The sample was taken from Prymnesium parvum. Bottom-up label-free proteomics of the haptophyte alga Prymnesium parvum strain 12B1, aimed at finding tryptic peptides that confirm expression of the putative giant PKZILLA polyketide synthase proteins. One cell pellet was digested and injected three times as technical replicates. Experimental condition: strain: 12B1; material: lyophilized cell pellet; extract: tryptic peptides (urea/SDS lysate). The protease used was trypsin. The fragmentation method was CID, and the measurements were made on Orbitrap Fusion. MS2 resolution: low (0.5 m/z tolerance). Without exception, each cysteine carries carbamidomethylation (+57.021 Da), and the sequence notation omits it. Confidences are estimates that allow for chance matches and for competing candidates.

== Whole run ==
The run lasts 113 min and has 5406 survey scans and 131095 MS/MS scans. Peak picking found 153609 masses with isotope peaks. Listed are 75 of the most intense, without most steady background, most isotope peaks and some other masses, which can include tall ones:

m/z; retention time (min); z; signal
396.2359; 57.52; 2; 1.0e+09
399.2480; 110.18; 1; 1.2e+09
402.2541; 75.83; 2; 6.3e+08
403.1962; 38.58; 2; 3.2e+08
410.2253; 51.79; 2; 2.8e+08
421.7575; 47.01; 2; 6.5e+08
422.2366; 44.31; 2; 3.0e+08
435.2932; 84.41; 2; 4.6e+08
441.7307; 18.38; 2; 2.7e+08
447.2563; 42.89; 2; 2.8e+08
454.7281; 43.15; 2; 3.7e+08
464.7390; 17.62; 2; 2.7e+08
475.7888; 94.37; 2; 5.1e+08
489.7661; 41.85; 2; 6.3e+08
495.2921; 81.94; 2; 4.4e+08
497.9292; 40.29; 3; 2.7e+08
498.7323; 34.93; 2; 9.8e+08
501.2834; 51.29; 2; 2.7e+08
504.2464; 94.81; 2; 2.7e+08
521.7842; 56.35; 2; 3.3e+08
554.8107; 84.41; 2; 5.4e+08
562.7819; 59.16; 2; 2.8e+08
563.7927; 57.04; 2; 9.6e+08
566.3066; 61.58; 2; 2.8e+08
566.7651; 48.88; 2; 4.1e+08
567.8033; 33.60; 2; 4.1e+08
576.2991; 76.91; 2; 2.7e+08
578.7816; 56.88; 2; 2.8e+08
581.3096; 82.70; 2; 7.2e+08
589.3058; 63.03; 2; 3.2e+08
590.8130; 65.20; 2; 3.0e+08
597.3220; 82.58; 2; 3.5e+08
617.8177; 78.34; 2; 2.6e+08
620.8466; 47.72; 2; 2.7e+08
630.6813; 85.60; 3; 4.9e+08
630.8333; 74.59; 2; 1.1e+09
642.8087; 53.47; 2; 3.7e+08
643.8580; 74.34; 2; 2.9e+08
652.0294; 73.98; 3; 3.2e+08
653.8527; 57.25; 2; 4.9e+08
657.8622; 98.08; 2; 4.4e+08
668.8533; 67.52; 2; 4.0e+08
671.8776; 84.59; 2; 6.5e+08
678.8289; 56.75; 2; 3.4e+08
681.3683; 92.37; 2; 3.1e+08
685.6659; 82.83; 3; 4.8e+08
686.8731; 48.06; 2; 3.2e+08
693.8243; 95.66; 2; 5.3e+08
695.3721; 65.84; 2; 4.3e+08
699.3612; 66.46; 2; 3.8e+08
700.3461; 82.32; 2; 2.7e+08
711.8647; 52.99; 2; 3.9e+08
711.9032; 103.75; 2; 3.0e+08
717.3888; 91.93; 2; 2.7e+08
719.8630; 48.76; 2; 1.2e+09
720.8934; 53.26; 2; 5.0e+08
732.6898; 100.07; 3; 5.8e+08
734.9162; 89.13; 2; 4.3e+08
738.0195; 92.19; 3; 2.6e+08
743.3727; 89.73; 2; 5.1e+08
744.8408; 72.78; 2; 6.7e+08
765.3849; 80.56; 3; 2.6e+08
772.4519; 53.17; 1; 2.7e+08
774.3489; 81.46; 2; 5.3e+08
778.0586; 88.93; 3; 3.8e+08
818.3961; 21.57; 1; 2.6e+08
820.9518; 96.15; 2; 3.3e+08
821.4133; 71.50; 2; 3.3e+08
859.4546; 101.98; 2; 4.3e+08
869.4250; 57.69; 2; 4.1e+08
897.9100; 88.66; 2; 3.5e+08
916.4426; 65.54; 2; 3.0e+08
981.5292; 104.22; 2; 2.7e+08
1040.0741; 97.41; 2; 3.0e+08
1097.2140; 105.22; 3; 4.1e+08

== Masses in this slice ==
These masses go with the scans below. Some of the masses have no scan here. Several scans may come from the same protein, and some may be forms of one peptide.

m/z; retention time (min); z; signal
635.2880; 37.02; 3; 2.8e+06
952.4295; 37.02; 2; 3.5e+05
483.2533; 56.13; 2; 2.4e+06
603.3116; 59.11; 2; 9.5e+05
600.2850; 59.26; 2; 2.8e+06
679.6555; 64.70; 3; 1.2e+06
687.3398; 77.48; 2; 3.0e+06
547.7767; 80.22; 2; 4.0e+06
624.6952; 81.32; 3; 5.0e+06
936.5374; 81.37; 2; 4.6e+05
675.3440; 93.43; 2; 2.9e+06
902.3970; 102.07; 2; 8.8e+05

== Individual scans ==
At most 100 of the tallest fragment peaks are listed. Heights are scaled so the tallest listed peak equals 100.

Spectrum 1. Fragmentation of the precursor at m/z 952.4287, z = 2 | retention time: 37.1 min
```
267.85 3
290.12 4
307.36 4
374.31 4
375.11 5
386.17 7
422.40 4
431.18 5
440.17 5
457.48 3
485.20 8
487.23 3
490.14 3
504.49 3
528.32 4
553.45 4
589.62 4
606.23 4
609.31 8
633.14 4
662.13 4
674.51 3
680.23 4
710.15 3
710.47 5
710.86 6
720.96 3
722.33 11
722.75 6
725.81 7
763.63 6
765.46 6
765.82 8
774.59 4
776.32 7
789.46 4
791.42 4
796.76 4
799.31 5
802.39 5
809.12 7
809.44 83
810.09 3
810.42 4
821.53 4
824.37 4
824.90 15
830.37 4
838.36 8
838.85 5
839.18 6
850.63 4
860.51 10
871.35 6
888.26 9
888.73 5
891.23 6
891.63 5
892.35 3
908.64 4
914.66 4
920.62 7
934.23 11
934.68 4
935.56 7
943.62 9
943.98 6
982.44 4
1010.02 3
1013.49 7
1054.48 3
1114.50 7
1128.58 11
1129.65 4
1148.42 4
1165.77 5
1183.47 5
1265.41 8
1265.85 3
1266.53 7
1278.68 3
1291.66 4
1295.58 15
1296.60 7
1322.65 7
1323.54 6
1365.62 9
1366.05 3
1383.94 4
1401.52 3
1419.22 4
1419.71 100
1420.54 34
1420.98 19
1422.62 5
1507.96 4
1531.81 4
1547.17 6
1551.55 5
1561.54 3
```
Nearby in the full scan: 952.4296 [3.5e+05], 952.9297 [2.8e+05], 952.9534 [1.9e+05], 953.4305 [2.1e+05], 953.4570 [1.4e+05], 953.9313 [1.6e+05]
Annotation: 307.36 y2 +CK, 609.31 y6, 722.33 y7 +L, 1013.49 y9 +YQ, 1128.58 y10 +D, 1322.65 y12 +GH, 1419.71 y13 +P, 809.44 y15++ +AQ, 485.20 b5, 776.32 b8 +PGH, 1054.48 b10 +DY, 1295.58 b12 +QL, 290.12 y2-NH3, 1278.68 b12-NH3, 1365.62 b13-NH3, 1422.62 b14-NH3, 765.82 y14-H2O++ or y14-NH3++, 943.62 precursor-H2O++, 1129.65 y10 M+1, 1296.60 b12 M+1, 1323.54 y12 M+1, 1420.54 y13 M+1
Match: VEGAQPGHDYQLSGSACK - very high
Source protein: Cellulase (AB1Y20_000651, A0AB34K952)

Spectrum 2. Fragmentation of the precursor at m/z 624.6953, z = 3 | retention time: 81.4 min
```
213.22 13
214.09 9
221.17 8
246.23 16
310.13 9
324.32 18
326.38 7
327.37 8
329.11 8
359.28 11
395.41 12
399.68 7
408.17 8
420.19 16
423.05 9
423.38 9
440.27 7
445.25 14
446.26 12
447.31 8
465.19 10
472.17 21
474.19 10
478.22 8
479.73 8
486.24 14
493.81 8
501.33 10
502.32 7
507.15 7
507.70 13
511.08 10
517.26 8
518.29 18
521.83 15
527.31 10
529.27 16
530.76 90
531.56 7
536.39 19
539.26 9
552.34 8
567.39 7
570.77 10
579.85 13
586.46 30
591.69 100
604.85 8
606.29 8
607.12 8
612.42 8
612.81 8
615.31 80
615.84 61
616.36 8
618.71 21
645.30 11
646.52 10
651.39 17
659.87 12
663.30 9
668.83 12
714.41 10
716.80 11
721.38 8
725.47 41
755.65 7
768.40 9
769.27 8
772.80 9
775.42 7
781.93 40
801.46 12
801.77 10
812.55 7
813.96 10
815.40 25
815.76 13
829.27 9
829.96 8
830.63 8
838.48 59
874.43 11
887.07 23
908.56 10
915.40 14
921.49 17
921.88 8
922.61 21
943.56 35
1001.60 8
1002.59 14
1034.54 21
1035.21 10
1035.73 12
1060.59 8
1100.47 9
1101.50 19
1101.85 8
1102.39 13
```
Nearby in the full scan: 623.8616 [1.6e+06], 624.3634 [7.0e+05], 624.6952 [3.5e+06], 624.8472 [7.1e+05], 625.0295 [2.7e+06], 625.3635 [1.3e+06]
Annotation: 246.23 y2 +AR, 359.28 y3 +L, 586.46 y5 +NL, 714.41 y6 +Q, 815.40 y7 +T, 943.56 y9 +GA, 604.85 y11++ +HQ, 668.83 y12++ +Q, 725.47 y13++ +L, 781.93 y14++ +L, 838.48 y15++ +L, 887.07 y16++ +P, 591.69 y16+++, 310.13 b3 +VPL, 423.38 b4 +L, 801.46 b7 +LQH, 493.81 b9++ +QG, 529.27 b10++ +A, 579.85 b11++ +T, 813.96 b15++, 472.17 y4 or y9++, 536.39 b5 or y10++
Match: VPLLLQHQGATQNLLAR - very high
Source protein: CTP synthase (AB1Y20_015170, A0AB34JXR5)

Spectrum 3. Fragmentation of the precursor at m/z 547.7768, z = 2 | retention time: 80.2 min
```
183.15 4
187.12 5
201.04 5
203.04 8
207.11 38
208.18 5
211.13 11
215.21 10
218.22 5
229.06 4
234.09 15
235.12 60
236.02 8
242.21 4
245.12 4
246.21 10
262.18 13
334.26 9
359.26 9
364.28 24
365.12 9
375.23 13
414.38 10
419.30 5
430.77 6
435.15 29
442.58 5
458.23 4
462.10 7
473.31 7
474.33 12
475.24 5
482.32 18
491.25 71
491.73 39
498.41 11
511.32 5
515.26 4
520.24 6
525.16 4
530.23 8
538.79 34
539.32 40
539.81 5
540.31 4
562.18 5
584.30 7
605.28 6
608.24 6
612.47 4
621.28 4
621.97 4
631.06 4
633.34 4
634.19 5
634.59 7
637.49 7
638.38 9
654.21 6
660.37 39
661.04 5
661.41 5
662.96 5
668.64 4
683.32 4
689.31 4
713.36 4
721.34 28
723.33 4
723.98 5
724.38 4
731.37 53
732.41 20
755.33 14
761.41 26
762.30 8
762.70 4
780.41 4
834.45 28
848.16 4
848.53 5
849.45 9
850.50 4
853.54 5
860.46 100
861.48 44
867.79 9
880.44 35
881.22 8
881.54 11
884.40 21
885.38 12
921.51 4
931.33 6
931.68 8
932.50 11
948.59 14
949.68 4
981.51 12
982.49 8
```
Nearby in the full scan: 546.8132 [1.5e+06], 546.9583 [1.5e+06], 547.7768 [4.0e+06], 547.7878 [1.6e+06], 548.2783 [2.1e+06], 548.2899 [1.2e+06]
Annotation: 246.21 y2 +VK, 359.26 y3 +I, 474.33 y4 +D, 660.37 y5 +W, 731.37 y6 +A, 860.46 y7 +E, 235.12 b2 +YA, 364.28 b3 +E, 435.15 b4 +A, 621.28 b5 +W, 849.45 b7 +DI, 948.59 b8 +V, 713.36 y6-H2O, 207.11 a2, 538.79 precursor-H2O++, 475.24 y4 M+1, 732.41 y6 M+1, 850.50 b7 M+1, 861.48 y7 M+1, 949.68 b8 M+1
Match: YAEAWDIVK - very high
Source protein: CTP synthase (AB1Y20_015170, A0AB34JXR5)

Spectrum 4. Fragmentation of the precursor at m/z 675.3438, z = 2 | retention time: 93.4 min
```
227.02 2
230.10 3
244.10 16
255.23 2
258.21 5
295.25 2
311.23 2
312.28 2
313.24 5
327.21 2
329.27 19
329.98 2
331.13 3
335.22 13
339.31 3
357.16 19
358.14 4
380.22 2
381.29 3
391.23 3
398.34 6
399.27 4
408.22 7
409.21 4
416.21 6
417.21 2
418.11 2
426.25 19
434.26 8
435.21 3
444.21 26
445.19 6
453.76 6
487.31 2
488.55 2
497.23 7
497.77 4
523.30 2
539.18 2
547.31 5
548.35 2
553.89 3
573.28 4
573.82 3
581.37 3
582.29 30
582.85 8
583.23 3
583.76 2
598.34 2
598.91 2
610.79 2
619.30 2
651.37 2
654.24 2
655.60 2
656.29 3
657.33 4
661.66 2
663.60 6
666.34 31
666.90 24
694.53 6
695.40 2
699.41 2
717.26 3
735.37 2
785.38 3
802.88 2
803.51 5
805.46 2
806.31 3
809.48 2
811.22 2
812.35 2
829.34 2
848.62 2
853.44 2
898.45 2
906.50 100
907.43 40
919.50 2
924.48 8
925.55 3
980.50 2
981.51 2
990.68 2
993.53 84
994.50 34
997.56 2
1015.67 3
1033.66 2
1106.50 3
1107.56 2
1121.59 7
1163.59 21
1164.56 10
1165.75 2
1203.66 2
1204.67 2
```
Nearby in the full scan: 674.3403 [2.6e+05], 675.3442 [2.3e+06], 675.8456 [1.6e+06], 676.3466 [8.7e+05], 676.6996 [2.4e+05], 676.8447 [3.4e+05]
Annotation: 335.22 y2 +CR, 434.26 y3 +V, 547.31 y4 +L, 694.53 y5 +F, 906.50 y7 +PD, 993.53 y8 +S, 1106.50 y9 +L, 1163.59 y10 +G, 582.29 y10++, 244.10 b3 +SVG, 357.16 b4 +L, 444.21 b5 +S, 656.29 b7 +PD, 803.51 b8 +F, 1015.67 b10 +LV, 339.31 b4-H2O, 426.25 b5-H2O, 523.30 b6-H2O, 785.38 b8-H2O, 997.56 b10-H2O, 329.27 a4, 666.34 precursor-H2O++, 358.14 b4 M+1, 435.21 y3 M+1, 445.19 b5 M+1, 548.35 y4 M+1, 695.40 y5 M+1, 907.43 y7 M+1, 994.50 y8 M+1, 1107.56 y9 M+1, 1164.56 y10 M+1
Match: SVGLSPDFLVCR - very high
Source protein: CTP synthase (AB1Y20_015170, A0AB34JXR5)

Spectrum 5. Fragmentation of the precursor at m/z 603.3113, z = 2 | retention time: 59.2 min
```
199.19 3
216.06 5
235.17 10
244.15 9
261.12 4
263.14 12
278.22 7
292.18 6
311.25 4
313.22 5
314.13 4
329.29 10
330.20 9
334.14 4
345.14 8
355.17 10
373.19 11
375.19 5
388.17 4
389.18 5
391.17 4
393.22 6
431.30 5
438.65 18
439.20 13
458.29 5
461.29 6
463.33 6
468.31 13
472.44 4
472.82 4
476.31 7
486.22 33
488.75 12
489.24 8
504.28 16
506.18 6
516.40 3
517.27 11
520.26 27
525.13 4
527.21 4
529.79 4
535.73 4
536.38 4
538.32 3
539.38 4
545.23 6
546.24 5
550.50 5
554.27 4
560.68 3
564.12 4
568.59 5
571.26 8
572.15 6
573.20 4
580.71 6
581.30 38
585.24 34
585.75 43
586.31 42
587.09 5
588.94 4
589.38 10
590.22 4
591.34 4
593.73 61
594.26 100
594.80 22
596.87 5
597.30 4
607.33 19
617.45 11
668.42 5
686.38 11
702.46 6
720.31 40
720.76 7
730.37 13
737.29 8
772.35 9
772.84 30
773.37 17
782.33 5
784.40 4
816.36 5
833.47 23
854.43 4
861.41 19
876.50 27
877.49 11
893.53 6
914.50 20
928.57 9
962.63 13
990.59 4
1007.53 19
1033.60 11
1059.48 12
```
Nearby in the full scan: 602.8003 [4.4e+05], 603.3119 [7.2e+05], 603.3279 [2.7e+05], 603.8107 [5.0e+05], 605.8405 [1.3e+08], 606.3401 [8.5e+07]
Annotation: 278.22 y2 +MK, 520.26 y4 +NQ, 607.33 y5 +S, 720.31 y6 +I, 833.47 y7 +L, 962.63 y8 +E, 1033.60 y9 +A, 517.27 y9++, 244.15 b3 +TAA, 373.19 b4 +E, 486.22 b5 +L, 686.38 b7 +IS, 928.57 b9 +NQ, 1059.48 b10 +M, 261.12 y2-NH3, 388.17 y3-H2O, 389.18 y3-NH3, 702.46 y6-H2O, 355.17 b4-H2O, 468.31 b5-H2O, 581.30 b6-H2O, 668.42 b7-H2O, 782.33 b8-H2O, 216.06 a3, 345.14 a4, 458.29 a5, 594.26 precursor-H2O++
Match: TAAELISNQMK - very high
Source protein: SHSP domain-containing protein (AB1Y20_003559, A0AB34J6Z4)

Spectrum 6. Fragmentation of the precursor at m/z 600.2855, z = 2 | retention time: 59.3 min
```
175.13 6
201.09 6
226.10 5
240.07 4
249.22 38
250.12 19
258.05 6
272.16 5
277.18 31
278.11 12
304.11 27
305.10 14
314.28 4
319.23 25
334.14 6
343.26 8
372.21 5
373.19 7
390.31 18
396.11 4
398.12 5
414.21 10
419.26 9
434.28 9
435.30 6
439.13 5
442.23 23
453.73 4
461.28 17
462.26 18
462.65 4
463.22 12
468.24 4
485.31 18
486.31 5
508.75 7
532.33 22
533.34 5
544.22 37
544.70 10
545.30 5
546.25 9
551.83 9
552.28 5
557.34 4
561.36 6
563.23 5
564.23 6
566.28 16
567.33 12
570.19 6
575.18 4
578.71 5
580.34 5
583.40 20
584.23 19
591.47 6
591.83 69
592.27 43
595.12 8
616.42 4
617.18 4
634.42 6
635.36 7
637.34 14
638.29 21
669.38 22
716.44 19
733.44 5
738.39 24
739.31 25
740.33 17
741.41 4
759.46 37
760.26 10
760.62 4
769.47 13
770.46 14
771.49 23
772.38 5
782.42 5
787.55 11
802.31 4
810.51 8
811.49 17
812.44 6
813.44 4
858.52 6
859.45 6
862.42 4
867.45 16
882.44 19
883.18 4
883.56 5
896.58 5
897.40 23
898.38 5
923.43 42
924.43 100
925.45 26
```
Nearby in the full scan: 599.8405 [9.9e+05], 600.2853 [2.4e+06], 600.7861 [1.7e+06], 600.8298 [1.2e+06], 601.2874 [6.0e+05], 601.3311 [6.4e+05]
Annotation: 175.13 y1 +R, 304.11 y2 +E, 419.26 y3 +D, 566.28 y4 +F, 637.34 y5 +A, 319.23 y5++, 738.39 y6 +T, 923.43 y9 +GGA, 544.22 y10++ +Y, 277.18 b2 +LY, 334.14 b3 +G, 462.26 b5 +GA, 563.23 b6 +T, 634.42 b7 +A, 896.58 b9 +FD, 373.19 b4-H2O, 616.42 b7-H2O, 249.22 a2, 592.27 precursor-NH3++
Match: LYGGATAFDER - very high
Source protein: CTP synthase (AB1Y20_015170, A0AB34JXR5)

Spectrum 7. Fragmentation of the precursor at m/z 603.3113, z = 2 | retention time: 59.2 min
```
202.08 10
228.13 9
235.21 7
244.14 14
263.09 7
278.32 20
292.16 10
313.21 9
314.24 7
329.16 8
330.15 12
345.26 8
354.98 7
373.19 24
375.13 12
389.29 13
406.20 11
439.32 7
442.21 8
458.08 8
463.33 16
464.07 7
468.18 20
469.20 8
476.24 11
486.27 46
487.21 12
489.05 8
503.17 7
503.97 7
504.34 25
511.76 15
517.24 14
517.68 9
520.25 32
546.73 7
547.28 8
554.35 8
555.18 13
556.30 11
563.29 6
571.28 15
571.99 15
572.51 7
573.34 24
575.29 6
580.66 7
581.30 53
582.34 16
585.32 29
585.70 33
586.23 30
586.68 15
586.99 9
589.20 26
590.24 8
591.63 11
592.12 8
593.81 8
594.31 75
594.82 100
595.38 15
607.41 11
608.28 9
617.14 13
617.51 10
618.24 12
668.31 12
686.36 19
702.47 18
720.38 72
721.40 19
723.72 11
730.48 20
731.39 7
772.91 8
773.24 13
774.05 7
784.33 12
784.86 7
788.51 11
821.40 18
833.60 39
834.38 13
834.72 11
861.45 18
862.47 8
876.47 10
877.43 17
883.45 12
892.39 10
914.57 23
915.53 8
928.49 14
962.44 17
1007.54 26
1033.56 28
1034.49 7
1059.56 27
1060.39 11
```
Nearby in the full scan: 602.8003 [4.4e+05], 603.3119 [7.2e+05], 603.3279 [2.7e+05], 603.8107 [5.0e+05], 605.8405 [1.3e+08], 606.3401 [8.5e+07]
The same precursor as scan 5 and at about the same time. The peaks in common include scan 5's y2, y4, y5, y6, y7, y8, y9 and y9++.
Annotation: 278.32 y2 +MK, 406.20 y3 +Q, 520.25 y4 +N, 607.41 y5 +S, 720.38 y6 +I, 833.60 y7 +L, 962.44 y8 +E, 1033.56 y9 +A, 517.24 y9++, 244.14 b3 +TAA, 373.19 b4 +E, 486.27 b5 +L, 686.36 b7 +IS, 928.49 b9 +NQ, 1059.56 b10 +M, 503.17 y4-NH3, 581.30 b6-H2O, 345.26 a4, 594.31 precursor-H2O++, 487.21 b5 M+1, 582.34 b6-H2O M+1, 721.40 y6 M+1, 1034.49 y9 M+1, 1060.39 b10 M+1
Match: TAAELISNQMK - very high
Source protein: SHSP domain-containing protein (AB1Y20_003559, A0AB34J6Z4)

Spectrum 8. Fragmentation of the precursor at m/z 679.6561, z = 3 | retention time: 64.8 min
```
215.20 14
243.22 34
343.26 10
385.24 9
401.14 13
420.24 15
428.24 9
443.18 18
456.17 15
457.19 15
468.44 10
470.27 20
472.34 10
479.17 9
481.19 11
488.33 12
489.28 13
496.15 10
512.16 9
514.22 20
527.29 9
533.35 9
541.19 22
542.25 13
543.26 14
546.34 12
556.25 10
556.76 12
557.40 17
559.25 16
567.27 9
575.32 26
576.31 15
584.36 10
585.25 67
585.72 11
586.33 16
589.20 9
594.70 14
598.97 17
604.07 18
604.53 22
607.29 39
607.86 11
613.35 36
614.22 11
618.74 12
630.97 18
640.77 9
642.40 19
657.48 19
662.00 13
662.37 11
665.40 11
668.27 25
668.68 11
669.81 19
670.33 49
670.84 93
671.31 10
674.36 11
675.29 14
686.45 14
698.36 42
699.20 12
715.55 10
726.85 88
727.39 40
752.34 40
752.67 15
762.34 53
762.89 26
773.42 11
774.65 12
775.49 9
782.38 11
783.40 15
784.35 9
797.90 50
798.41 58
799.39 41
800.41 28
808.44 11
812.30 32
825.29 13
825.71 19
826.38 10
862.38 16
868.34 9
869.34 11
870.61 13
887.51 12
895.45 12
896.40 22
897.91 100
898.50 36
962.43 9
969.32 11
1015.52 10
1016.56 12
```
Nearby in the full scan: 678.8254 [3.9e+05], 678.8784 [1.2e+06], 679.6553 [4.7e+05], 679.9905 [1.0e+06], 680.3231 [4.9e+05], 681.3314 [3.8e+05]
Annotation: 668.27 y6, 868.34 y8 +SL, 527.29 y10++ +GQ, 669.81 y13++ +PMG, 698.36 y14++ +G, 726.85 y15++ +G, 862.38 y18++ +EAA, 897.91 y19++ +A, 962.43 y20++ +E, 243.22 b2 +IE, 567.27 b6-H2O, 443.18 y3 or b4, 514.22 y4 or b5, 585.25 b6 or b13++, 762.34 y16++ or b17++, 797.90 y17++ or b18++
Match: IEAEAAGGPMGGQSLPGAMHR - very high
Source protein: CTP synthase (AB1Y20_015170, A0AB34JXR5)

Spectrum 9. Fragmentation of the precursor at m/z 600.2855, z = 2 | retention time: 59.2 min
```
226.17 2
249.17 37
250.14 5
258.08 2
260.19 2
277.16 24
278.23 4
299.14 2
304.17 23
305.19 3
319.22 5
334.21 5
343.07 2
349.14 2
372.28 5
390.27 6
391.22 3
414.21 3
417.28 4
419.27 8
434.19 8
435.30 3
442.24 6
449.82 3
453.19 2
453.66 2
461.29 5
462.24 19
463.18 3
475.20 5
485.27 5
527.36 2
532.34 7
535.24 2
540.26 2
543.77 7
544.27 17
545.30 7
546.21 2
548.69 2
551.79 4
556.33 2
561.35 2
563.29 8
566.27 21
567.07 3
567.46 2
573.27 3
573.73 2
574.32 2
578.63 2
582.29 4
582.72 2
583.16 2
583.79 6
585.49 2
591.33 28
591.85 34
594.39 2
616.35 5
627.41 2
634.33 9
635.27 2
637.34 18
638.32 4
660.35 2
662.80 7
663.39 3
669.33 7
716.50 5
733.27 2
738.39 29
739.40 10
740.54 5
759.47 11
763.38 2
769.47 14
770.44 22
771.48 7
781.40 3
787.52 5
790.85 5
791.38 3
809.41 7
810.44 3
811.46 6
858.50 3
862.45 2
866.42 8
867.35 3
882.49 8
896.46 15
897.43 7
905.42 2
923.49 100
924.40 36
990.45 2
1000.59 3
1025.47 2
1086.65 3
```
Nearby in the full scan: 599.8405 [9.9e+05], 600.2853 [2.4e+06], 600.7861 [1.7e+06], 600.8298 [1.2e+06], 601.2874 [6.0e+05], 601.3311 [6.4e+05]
The same precursor as scan 6 and at about the same time. Recurring here: scan 6's b7, b9, y2, y3, y4, y5, y6 and y9.
Annotation: 304.17 y2 +ER, 419.27 y3 +D, 566.27 y4 +F, 637.34 y5 +A, 738.39 y6 +T, 809.41 y7 +A, 866.42 y8 +G, 923.49 y9 +G, 277.16 b2 +LY, 334.21 b3 +G, 462.24 b5 +GA, 563.29 b6 +T, 634.33 b7 +A, 781.40 b8 +F, 896.46 b9 +D, 1025.47 b10 +E, 791.38 y7-H2O, 905.42 y9-H2O, 616.35 b7-H2O, 763.38 b8-H2O, 249.17 a2, 434.19 y8++ or a5, 591.33 precursor-H2O++, 463.18 b5 M+1, 567.07 y4 M+1, 635.27 b7 M+1, 638.32 y5 M+1, 739.40 y6 M+1, 810.44 y7 M+1, 867.35 y8 M+1, 897.43 b9 M+1, 924.40 y9 M+1
Match: LYGGATAFDER - very high
Source protein: CTP synthase (AB1Y20_015170, A0AB34JXR5)

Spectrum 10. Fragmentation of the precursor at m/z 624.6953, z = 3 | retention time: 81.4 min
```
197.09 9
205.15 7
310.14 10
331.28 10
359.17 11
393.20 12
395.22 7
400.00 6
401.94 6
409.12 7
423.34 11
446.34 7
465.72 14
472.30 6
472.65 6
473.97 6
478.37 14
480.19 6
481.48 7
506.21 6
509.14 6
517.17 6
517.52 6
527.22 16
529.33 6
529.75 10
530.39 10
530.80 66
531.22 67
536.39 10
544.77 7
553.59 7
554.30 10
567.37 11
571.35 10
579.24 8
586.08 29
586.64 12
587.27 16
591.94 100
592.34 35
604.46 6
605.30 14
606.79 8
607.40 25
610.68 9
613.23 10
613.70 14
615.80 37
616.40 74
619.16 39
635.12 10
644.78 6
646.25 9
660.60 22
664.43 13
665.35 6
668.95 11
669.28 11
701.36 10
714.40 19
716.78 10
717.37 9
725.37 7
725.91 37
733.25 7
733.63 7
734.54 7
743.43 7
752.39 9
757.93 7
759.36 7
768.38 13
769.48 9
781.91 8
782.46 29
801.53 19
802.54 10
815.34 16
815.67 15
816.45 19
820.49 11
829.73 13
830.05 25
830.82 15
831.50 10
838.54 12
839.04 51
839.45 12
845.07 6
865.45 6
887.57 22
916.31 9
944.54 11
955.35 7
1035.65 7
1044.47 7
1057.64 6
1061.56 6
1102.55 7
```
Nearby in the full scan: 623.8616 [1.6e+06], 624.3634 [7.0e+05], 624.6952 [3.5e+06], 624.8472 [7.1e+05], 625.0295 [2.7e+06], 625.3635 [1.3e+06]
The same precursor as scan 2 and at about the same time. The peaks in common include that scan's y6, y7, y11++, y12++, y13++, y14++, y15++ and y16+++.
Annotation: 359.17 y3 +LAR, 714.40 y6 +QNL, 815.34 y7 +T, 605.30 y11++, 668.95 y12++ +Q, 725.37 y13++ +L, 781.91 y14++ +L, 838.54 y15++ +L, 591.94 y16+++ +P, 197.09 b2 +VP, 310.14 b3 +L, 423.34 b4 +L, 664.43 b6 +LQ, 801.53 b7 +H, 1057.64 b10 +QGA, 529.33 b10++, 536.39 b5 or y10++, 665.35 b6 M+1, 802.54 b7 M+1
Match: VPLLLQHQGATQNLLAR - very high
Source protein: CTP synthase (AB1Y20_015170, A0AB34JXR5)

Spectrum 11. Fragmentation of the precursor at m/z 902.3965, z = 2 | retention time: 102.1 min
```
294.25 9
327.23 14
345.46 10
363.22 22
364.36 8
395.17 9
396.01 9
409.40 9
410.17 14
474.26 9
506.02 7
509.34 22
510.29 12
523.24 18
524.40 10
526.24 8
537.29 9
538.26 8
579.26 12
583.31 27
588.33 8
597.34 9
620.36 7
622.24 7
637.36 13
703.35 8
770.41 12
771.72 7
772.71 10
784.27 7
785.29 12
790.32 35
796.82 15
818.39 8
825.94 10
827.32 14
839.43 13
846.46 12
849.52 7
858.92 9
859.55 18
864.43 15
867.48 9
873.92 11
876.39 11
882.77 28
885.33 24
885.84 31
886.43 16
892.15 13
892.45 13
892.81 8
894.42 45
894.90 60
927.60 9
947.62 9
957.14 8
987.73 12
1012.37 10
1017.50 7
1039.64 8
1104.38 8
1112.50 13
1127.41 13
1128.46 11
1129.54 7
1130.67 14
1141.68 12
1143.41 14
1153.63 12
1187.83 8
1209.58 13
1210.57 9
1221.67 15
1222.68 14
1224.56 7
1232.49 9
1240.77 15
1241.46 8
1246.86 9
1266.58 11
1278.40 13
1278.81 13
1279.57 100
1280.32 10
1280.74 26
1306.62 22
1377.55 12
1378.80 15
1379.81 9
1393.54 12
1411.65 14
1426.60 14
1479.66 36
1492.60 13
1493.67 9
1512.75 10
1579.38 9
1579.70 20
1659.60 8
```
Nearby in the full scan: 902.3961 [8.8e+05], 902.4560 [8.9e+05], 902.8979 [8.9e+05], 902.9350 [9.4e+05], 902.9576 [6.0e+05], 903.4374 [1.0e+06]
Annotation: -
Match: unknown

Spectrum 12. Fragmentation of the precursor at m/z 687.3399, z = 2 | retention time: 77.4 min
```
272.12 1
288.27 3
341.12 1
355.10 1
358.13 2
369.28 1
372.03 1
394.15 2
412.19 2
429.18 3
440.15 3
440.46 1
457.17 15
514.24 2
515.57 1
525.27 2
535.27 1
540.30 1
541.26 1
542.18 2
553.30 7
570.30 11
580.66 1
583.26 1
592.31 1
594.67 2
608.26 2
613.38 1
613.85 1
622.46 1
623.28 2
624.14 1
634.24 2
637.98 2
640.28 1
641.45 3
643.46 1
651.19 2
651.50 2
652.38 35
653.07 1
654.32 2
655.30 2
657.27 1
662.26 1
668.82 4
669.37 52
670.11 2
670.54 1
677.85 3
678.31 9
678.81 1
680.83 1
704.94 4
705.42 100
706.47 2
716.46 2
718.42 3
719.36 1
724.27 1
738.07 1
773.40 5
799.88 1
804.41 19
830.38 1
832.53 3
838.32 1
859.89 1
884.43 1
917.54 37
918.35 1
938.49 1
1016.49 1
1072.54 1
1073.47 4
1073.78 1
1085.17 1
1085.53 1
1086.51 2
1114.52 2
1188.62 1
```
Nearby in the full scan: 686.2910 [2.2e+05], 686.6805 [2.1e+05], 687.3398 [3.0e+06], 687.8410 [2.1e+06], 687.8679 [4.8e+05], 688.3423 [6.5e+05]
Annotation: 608.26 y6, 705.42 y7 +P, 804.41 y8 +V, 917.54 y9 +L, 1073.47 y11 +GV, 457.17 b5, 570.30 b6 +L, 669.37 b7 +V, 440.15 b5-NH3, 553.30 b6-NH3, 652.38 b7-NH3, 429.18 a5, 641.45 a7, 678.31 precursor-H2O++, 706.47 y7 M+1, 918.35 y9 M+1
Match: NADGVLVPGGFGDR - very high
Source protein: CTP synthase (AB1Y20_015170, A0AB34JXR5)

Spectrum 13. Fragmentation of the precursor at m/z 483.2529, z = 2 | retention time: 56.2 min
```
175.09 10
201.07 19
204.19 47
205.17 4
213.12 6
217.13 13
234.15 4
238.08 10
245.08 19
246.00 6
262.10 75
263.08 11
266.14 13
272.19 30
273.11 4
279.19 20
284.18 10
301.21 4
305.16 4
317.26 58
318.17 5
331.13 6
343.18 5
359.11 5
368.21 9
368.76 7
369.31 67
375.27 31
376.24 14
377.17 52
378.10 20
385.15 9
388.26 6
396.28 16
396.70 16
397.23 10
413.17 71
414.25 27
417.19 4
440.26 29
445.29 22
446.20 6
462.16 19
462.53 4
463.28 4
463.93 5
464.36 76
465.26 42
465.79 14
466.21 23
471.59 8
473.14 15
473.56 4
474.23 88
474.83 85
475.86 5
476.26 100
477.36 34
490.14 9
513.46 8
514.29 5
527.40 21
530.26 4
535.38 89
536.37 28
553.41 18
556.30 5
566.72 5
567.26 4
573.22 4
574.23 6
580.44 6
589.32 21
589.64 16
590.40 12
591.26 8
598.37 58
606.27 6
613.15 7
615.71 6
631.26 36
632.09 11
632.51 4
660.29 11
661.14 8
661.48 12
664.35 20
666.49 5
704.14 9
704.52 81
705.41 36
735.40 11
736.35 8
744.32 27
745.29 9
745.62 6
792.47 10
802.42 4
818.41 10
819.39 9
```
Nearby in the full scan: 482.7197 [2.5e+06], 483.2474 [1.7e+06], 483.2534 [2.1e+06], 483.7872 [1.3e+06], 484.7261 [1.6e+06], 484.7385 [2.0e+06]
Annotation: 175.09 y1 +R, 375.27 y3 +LS, 476.26 y4 +T, 589.32 y5 +I, 818.41 y7 +ND, 377.17 b3 +FND, 245.08 b2-NH3, 359.11 b3-H2O, 573.22 b5-H2O, 574.23 b5-NH3, 234.15 a2, 262.10 b2 or y2, 704.52 y6 or b6, 474.23 precursor-H2O++, 477.36 y4 M+1
Match: FNDITLSR - very high
Source protein: CTP synthase (AB1Y20_015170, A0AB34JXR5)

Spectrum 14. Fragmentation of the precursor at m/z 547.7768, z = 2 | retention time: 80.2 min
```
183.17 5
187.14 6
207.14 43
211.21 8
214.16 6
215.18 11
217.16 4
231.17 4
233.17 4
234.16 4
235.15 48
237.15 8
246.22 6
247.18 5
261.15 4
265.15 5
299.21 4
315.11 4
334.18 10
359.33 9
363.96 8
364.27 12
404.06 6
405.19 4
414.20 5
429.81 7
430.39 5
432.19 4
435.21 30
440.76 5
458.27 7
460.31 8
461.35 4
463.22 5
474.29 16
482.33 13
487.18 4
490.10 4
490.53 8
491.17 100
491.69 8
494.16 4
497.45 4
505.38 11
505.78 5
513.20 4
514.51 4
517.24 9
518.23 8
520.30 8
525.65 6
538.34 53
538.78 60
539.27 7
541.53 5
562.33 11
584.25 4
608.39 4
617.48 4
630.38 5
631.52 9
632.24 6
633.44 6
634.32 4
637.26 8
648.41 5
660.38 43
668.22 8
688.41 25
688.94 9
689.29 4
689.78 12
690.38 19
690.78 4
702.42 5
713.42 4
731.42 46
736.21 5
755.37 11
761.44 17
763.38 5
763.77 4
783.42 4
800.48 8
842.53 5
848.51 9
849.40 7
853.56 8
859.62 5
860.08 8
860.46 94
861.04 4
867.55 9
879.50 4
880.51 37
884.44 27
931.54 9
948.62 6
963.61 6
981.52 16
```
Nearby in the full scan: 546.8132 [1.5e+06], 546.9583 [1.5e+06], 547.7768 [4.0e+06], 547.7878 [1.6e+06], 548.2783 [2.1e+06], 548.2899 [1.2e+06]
The same precursor as scan 3 and at about the same time. Shared peaks include that scan's b4, b7, y2, y3, y4, y5, y6 and y7.
Annotation: 246.22 y2 +VK, 359.33 y3 +I, 474.29 y4 +D, 660.38 y5 +W, 731.42 y6 +A, 860.46 y7 +E, 931.54 y8 +A, 235.15 b2 +YA, 364.27 b3 +E, 435.21 b4 +A, 736.21 b6 +WD, 849.40 b7 +I, 713.42 y6-H2O, 842.53 y7-H2O, 217.16 b2-H2O, 207.14 a2, 538.78 precursor-H2O++
Match: YAEAWDIVK - very high
Source protein: CTP synthase (AB1Y20_015170, A0AB34JXR5)

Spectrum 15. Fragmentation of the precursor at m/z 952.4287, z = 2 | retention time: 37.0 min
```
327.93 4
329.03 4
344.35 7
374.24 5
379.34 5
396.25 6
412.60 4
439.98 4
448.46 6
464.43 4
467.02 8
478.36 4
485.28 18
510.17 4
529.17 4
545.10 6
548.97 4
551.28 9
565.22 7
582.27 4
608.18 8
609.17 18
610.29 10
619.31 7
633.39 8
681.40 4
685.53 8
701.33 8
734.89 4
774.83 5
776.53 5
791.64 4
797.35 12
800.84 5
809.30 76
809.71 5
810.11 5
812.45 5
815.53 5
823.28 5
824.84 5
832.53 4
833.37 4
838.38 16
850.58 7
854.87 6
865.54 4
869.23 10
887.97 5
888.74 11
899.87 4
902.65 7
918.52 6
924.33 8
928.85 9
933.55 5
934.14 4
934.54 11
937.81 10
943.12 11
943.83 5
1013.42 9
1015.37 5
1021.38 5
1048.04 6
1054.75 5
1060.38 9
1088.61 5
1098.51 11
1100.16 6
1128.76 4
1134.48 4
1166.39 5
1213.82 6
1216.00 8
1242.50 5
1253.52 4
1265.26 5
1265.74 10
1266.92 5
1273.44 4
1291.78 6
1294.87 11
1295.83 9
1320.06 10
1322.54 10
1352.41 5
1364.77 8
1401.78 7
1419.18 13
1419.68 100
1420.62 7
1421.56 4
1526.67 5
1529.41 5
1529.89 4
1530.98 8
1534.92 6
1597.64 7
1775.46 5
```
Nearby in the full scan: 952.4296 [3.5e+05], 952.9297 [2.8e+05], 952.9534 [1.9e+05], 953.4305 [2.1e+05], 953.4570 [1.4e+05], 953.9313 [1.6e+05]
Same precursor as scan 1 and at about the same time. Shared peaks include that scan's b5, b8, y6, y9, y12 and y13.
Annotation: 609.17 y6, 850.58 y8 +QL, 1013.42 y9 +Y, 1265.74 y11 +HD, 1322.54 y12 +G, 1419.68 y13 +P, 838.38 y16++ +GAQ, 485.28 b5, 582.27 b6 +P, 776.53 b8 +GH, 1526.67 b15, 1597.64 b16 +A, 701.33 y13-H2O++, 467.02 b5-H2O, 565.22 b6-NH3, 1364.77 b13-H2O, 1266.92 y11 M+1, 1420.62 y13 M+1
Match: VEGAQPGHDYQLSGSACK - very high
Source protein: Cellulase (AB1Y20_000651, A0AB34K952)

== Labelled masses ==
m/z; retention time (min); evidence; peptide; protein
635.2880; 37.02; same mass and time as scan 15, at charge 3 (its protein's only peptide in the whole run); VEGAQPGHDYQLSGSACK; Cellulase (A0AB34K952) (rests on one peptide)
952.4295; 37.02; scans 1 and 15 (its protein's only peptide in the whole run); VEGAQPGHDYQLSGSACK; Cellulase (A0AB34K952) (rests on one peptide)
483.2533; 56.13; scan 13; FNDITLSR; CTP synthase (A0AB34JXR5)
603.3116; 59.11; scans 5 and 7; TAAELISNQMK; SHSP domain-containing protein (A0AB34J6Z4)
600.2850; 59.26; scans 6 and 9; LYGGATAFDER; CTP synthase (A0AB34JXR5)
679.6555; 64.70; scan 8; IEAEAAGGPMGGQSLPGAMHR; CTP synthase (A0AB34JXR5)
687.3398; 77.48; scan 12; NADGVLVPGGFGDR; CTP synthase (A0AB34JXR5)
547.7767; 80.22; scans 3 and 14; YAEAWDIVK; CTP synthase (A0AB34JXR5)
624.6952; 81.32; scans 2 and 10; VPLLLQHQGATQNLLAR; CTP synthase (A0AB34JXR5)
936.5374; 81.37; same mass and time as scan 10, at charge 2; VPLLLQHQGATQNLLAR; CTP synthase (A0AB34JXR5)
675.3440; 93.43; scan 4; SVGLSPDFLVCR; CTP synthase (A0AB34JXR5)
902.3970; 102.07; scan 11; unassigned; -

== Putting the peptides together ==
- Scans 2, 3, 4, 6, 8, 9, 10, 12, 13 and 14: 7 peptides of CTP synthase (AB1Y20_015170, A0AB34JXR5). These scans cover residues 104-124, 208-215, 337-348, 384-400, 484-506 and 597-607 of its 688 residues.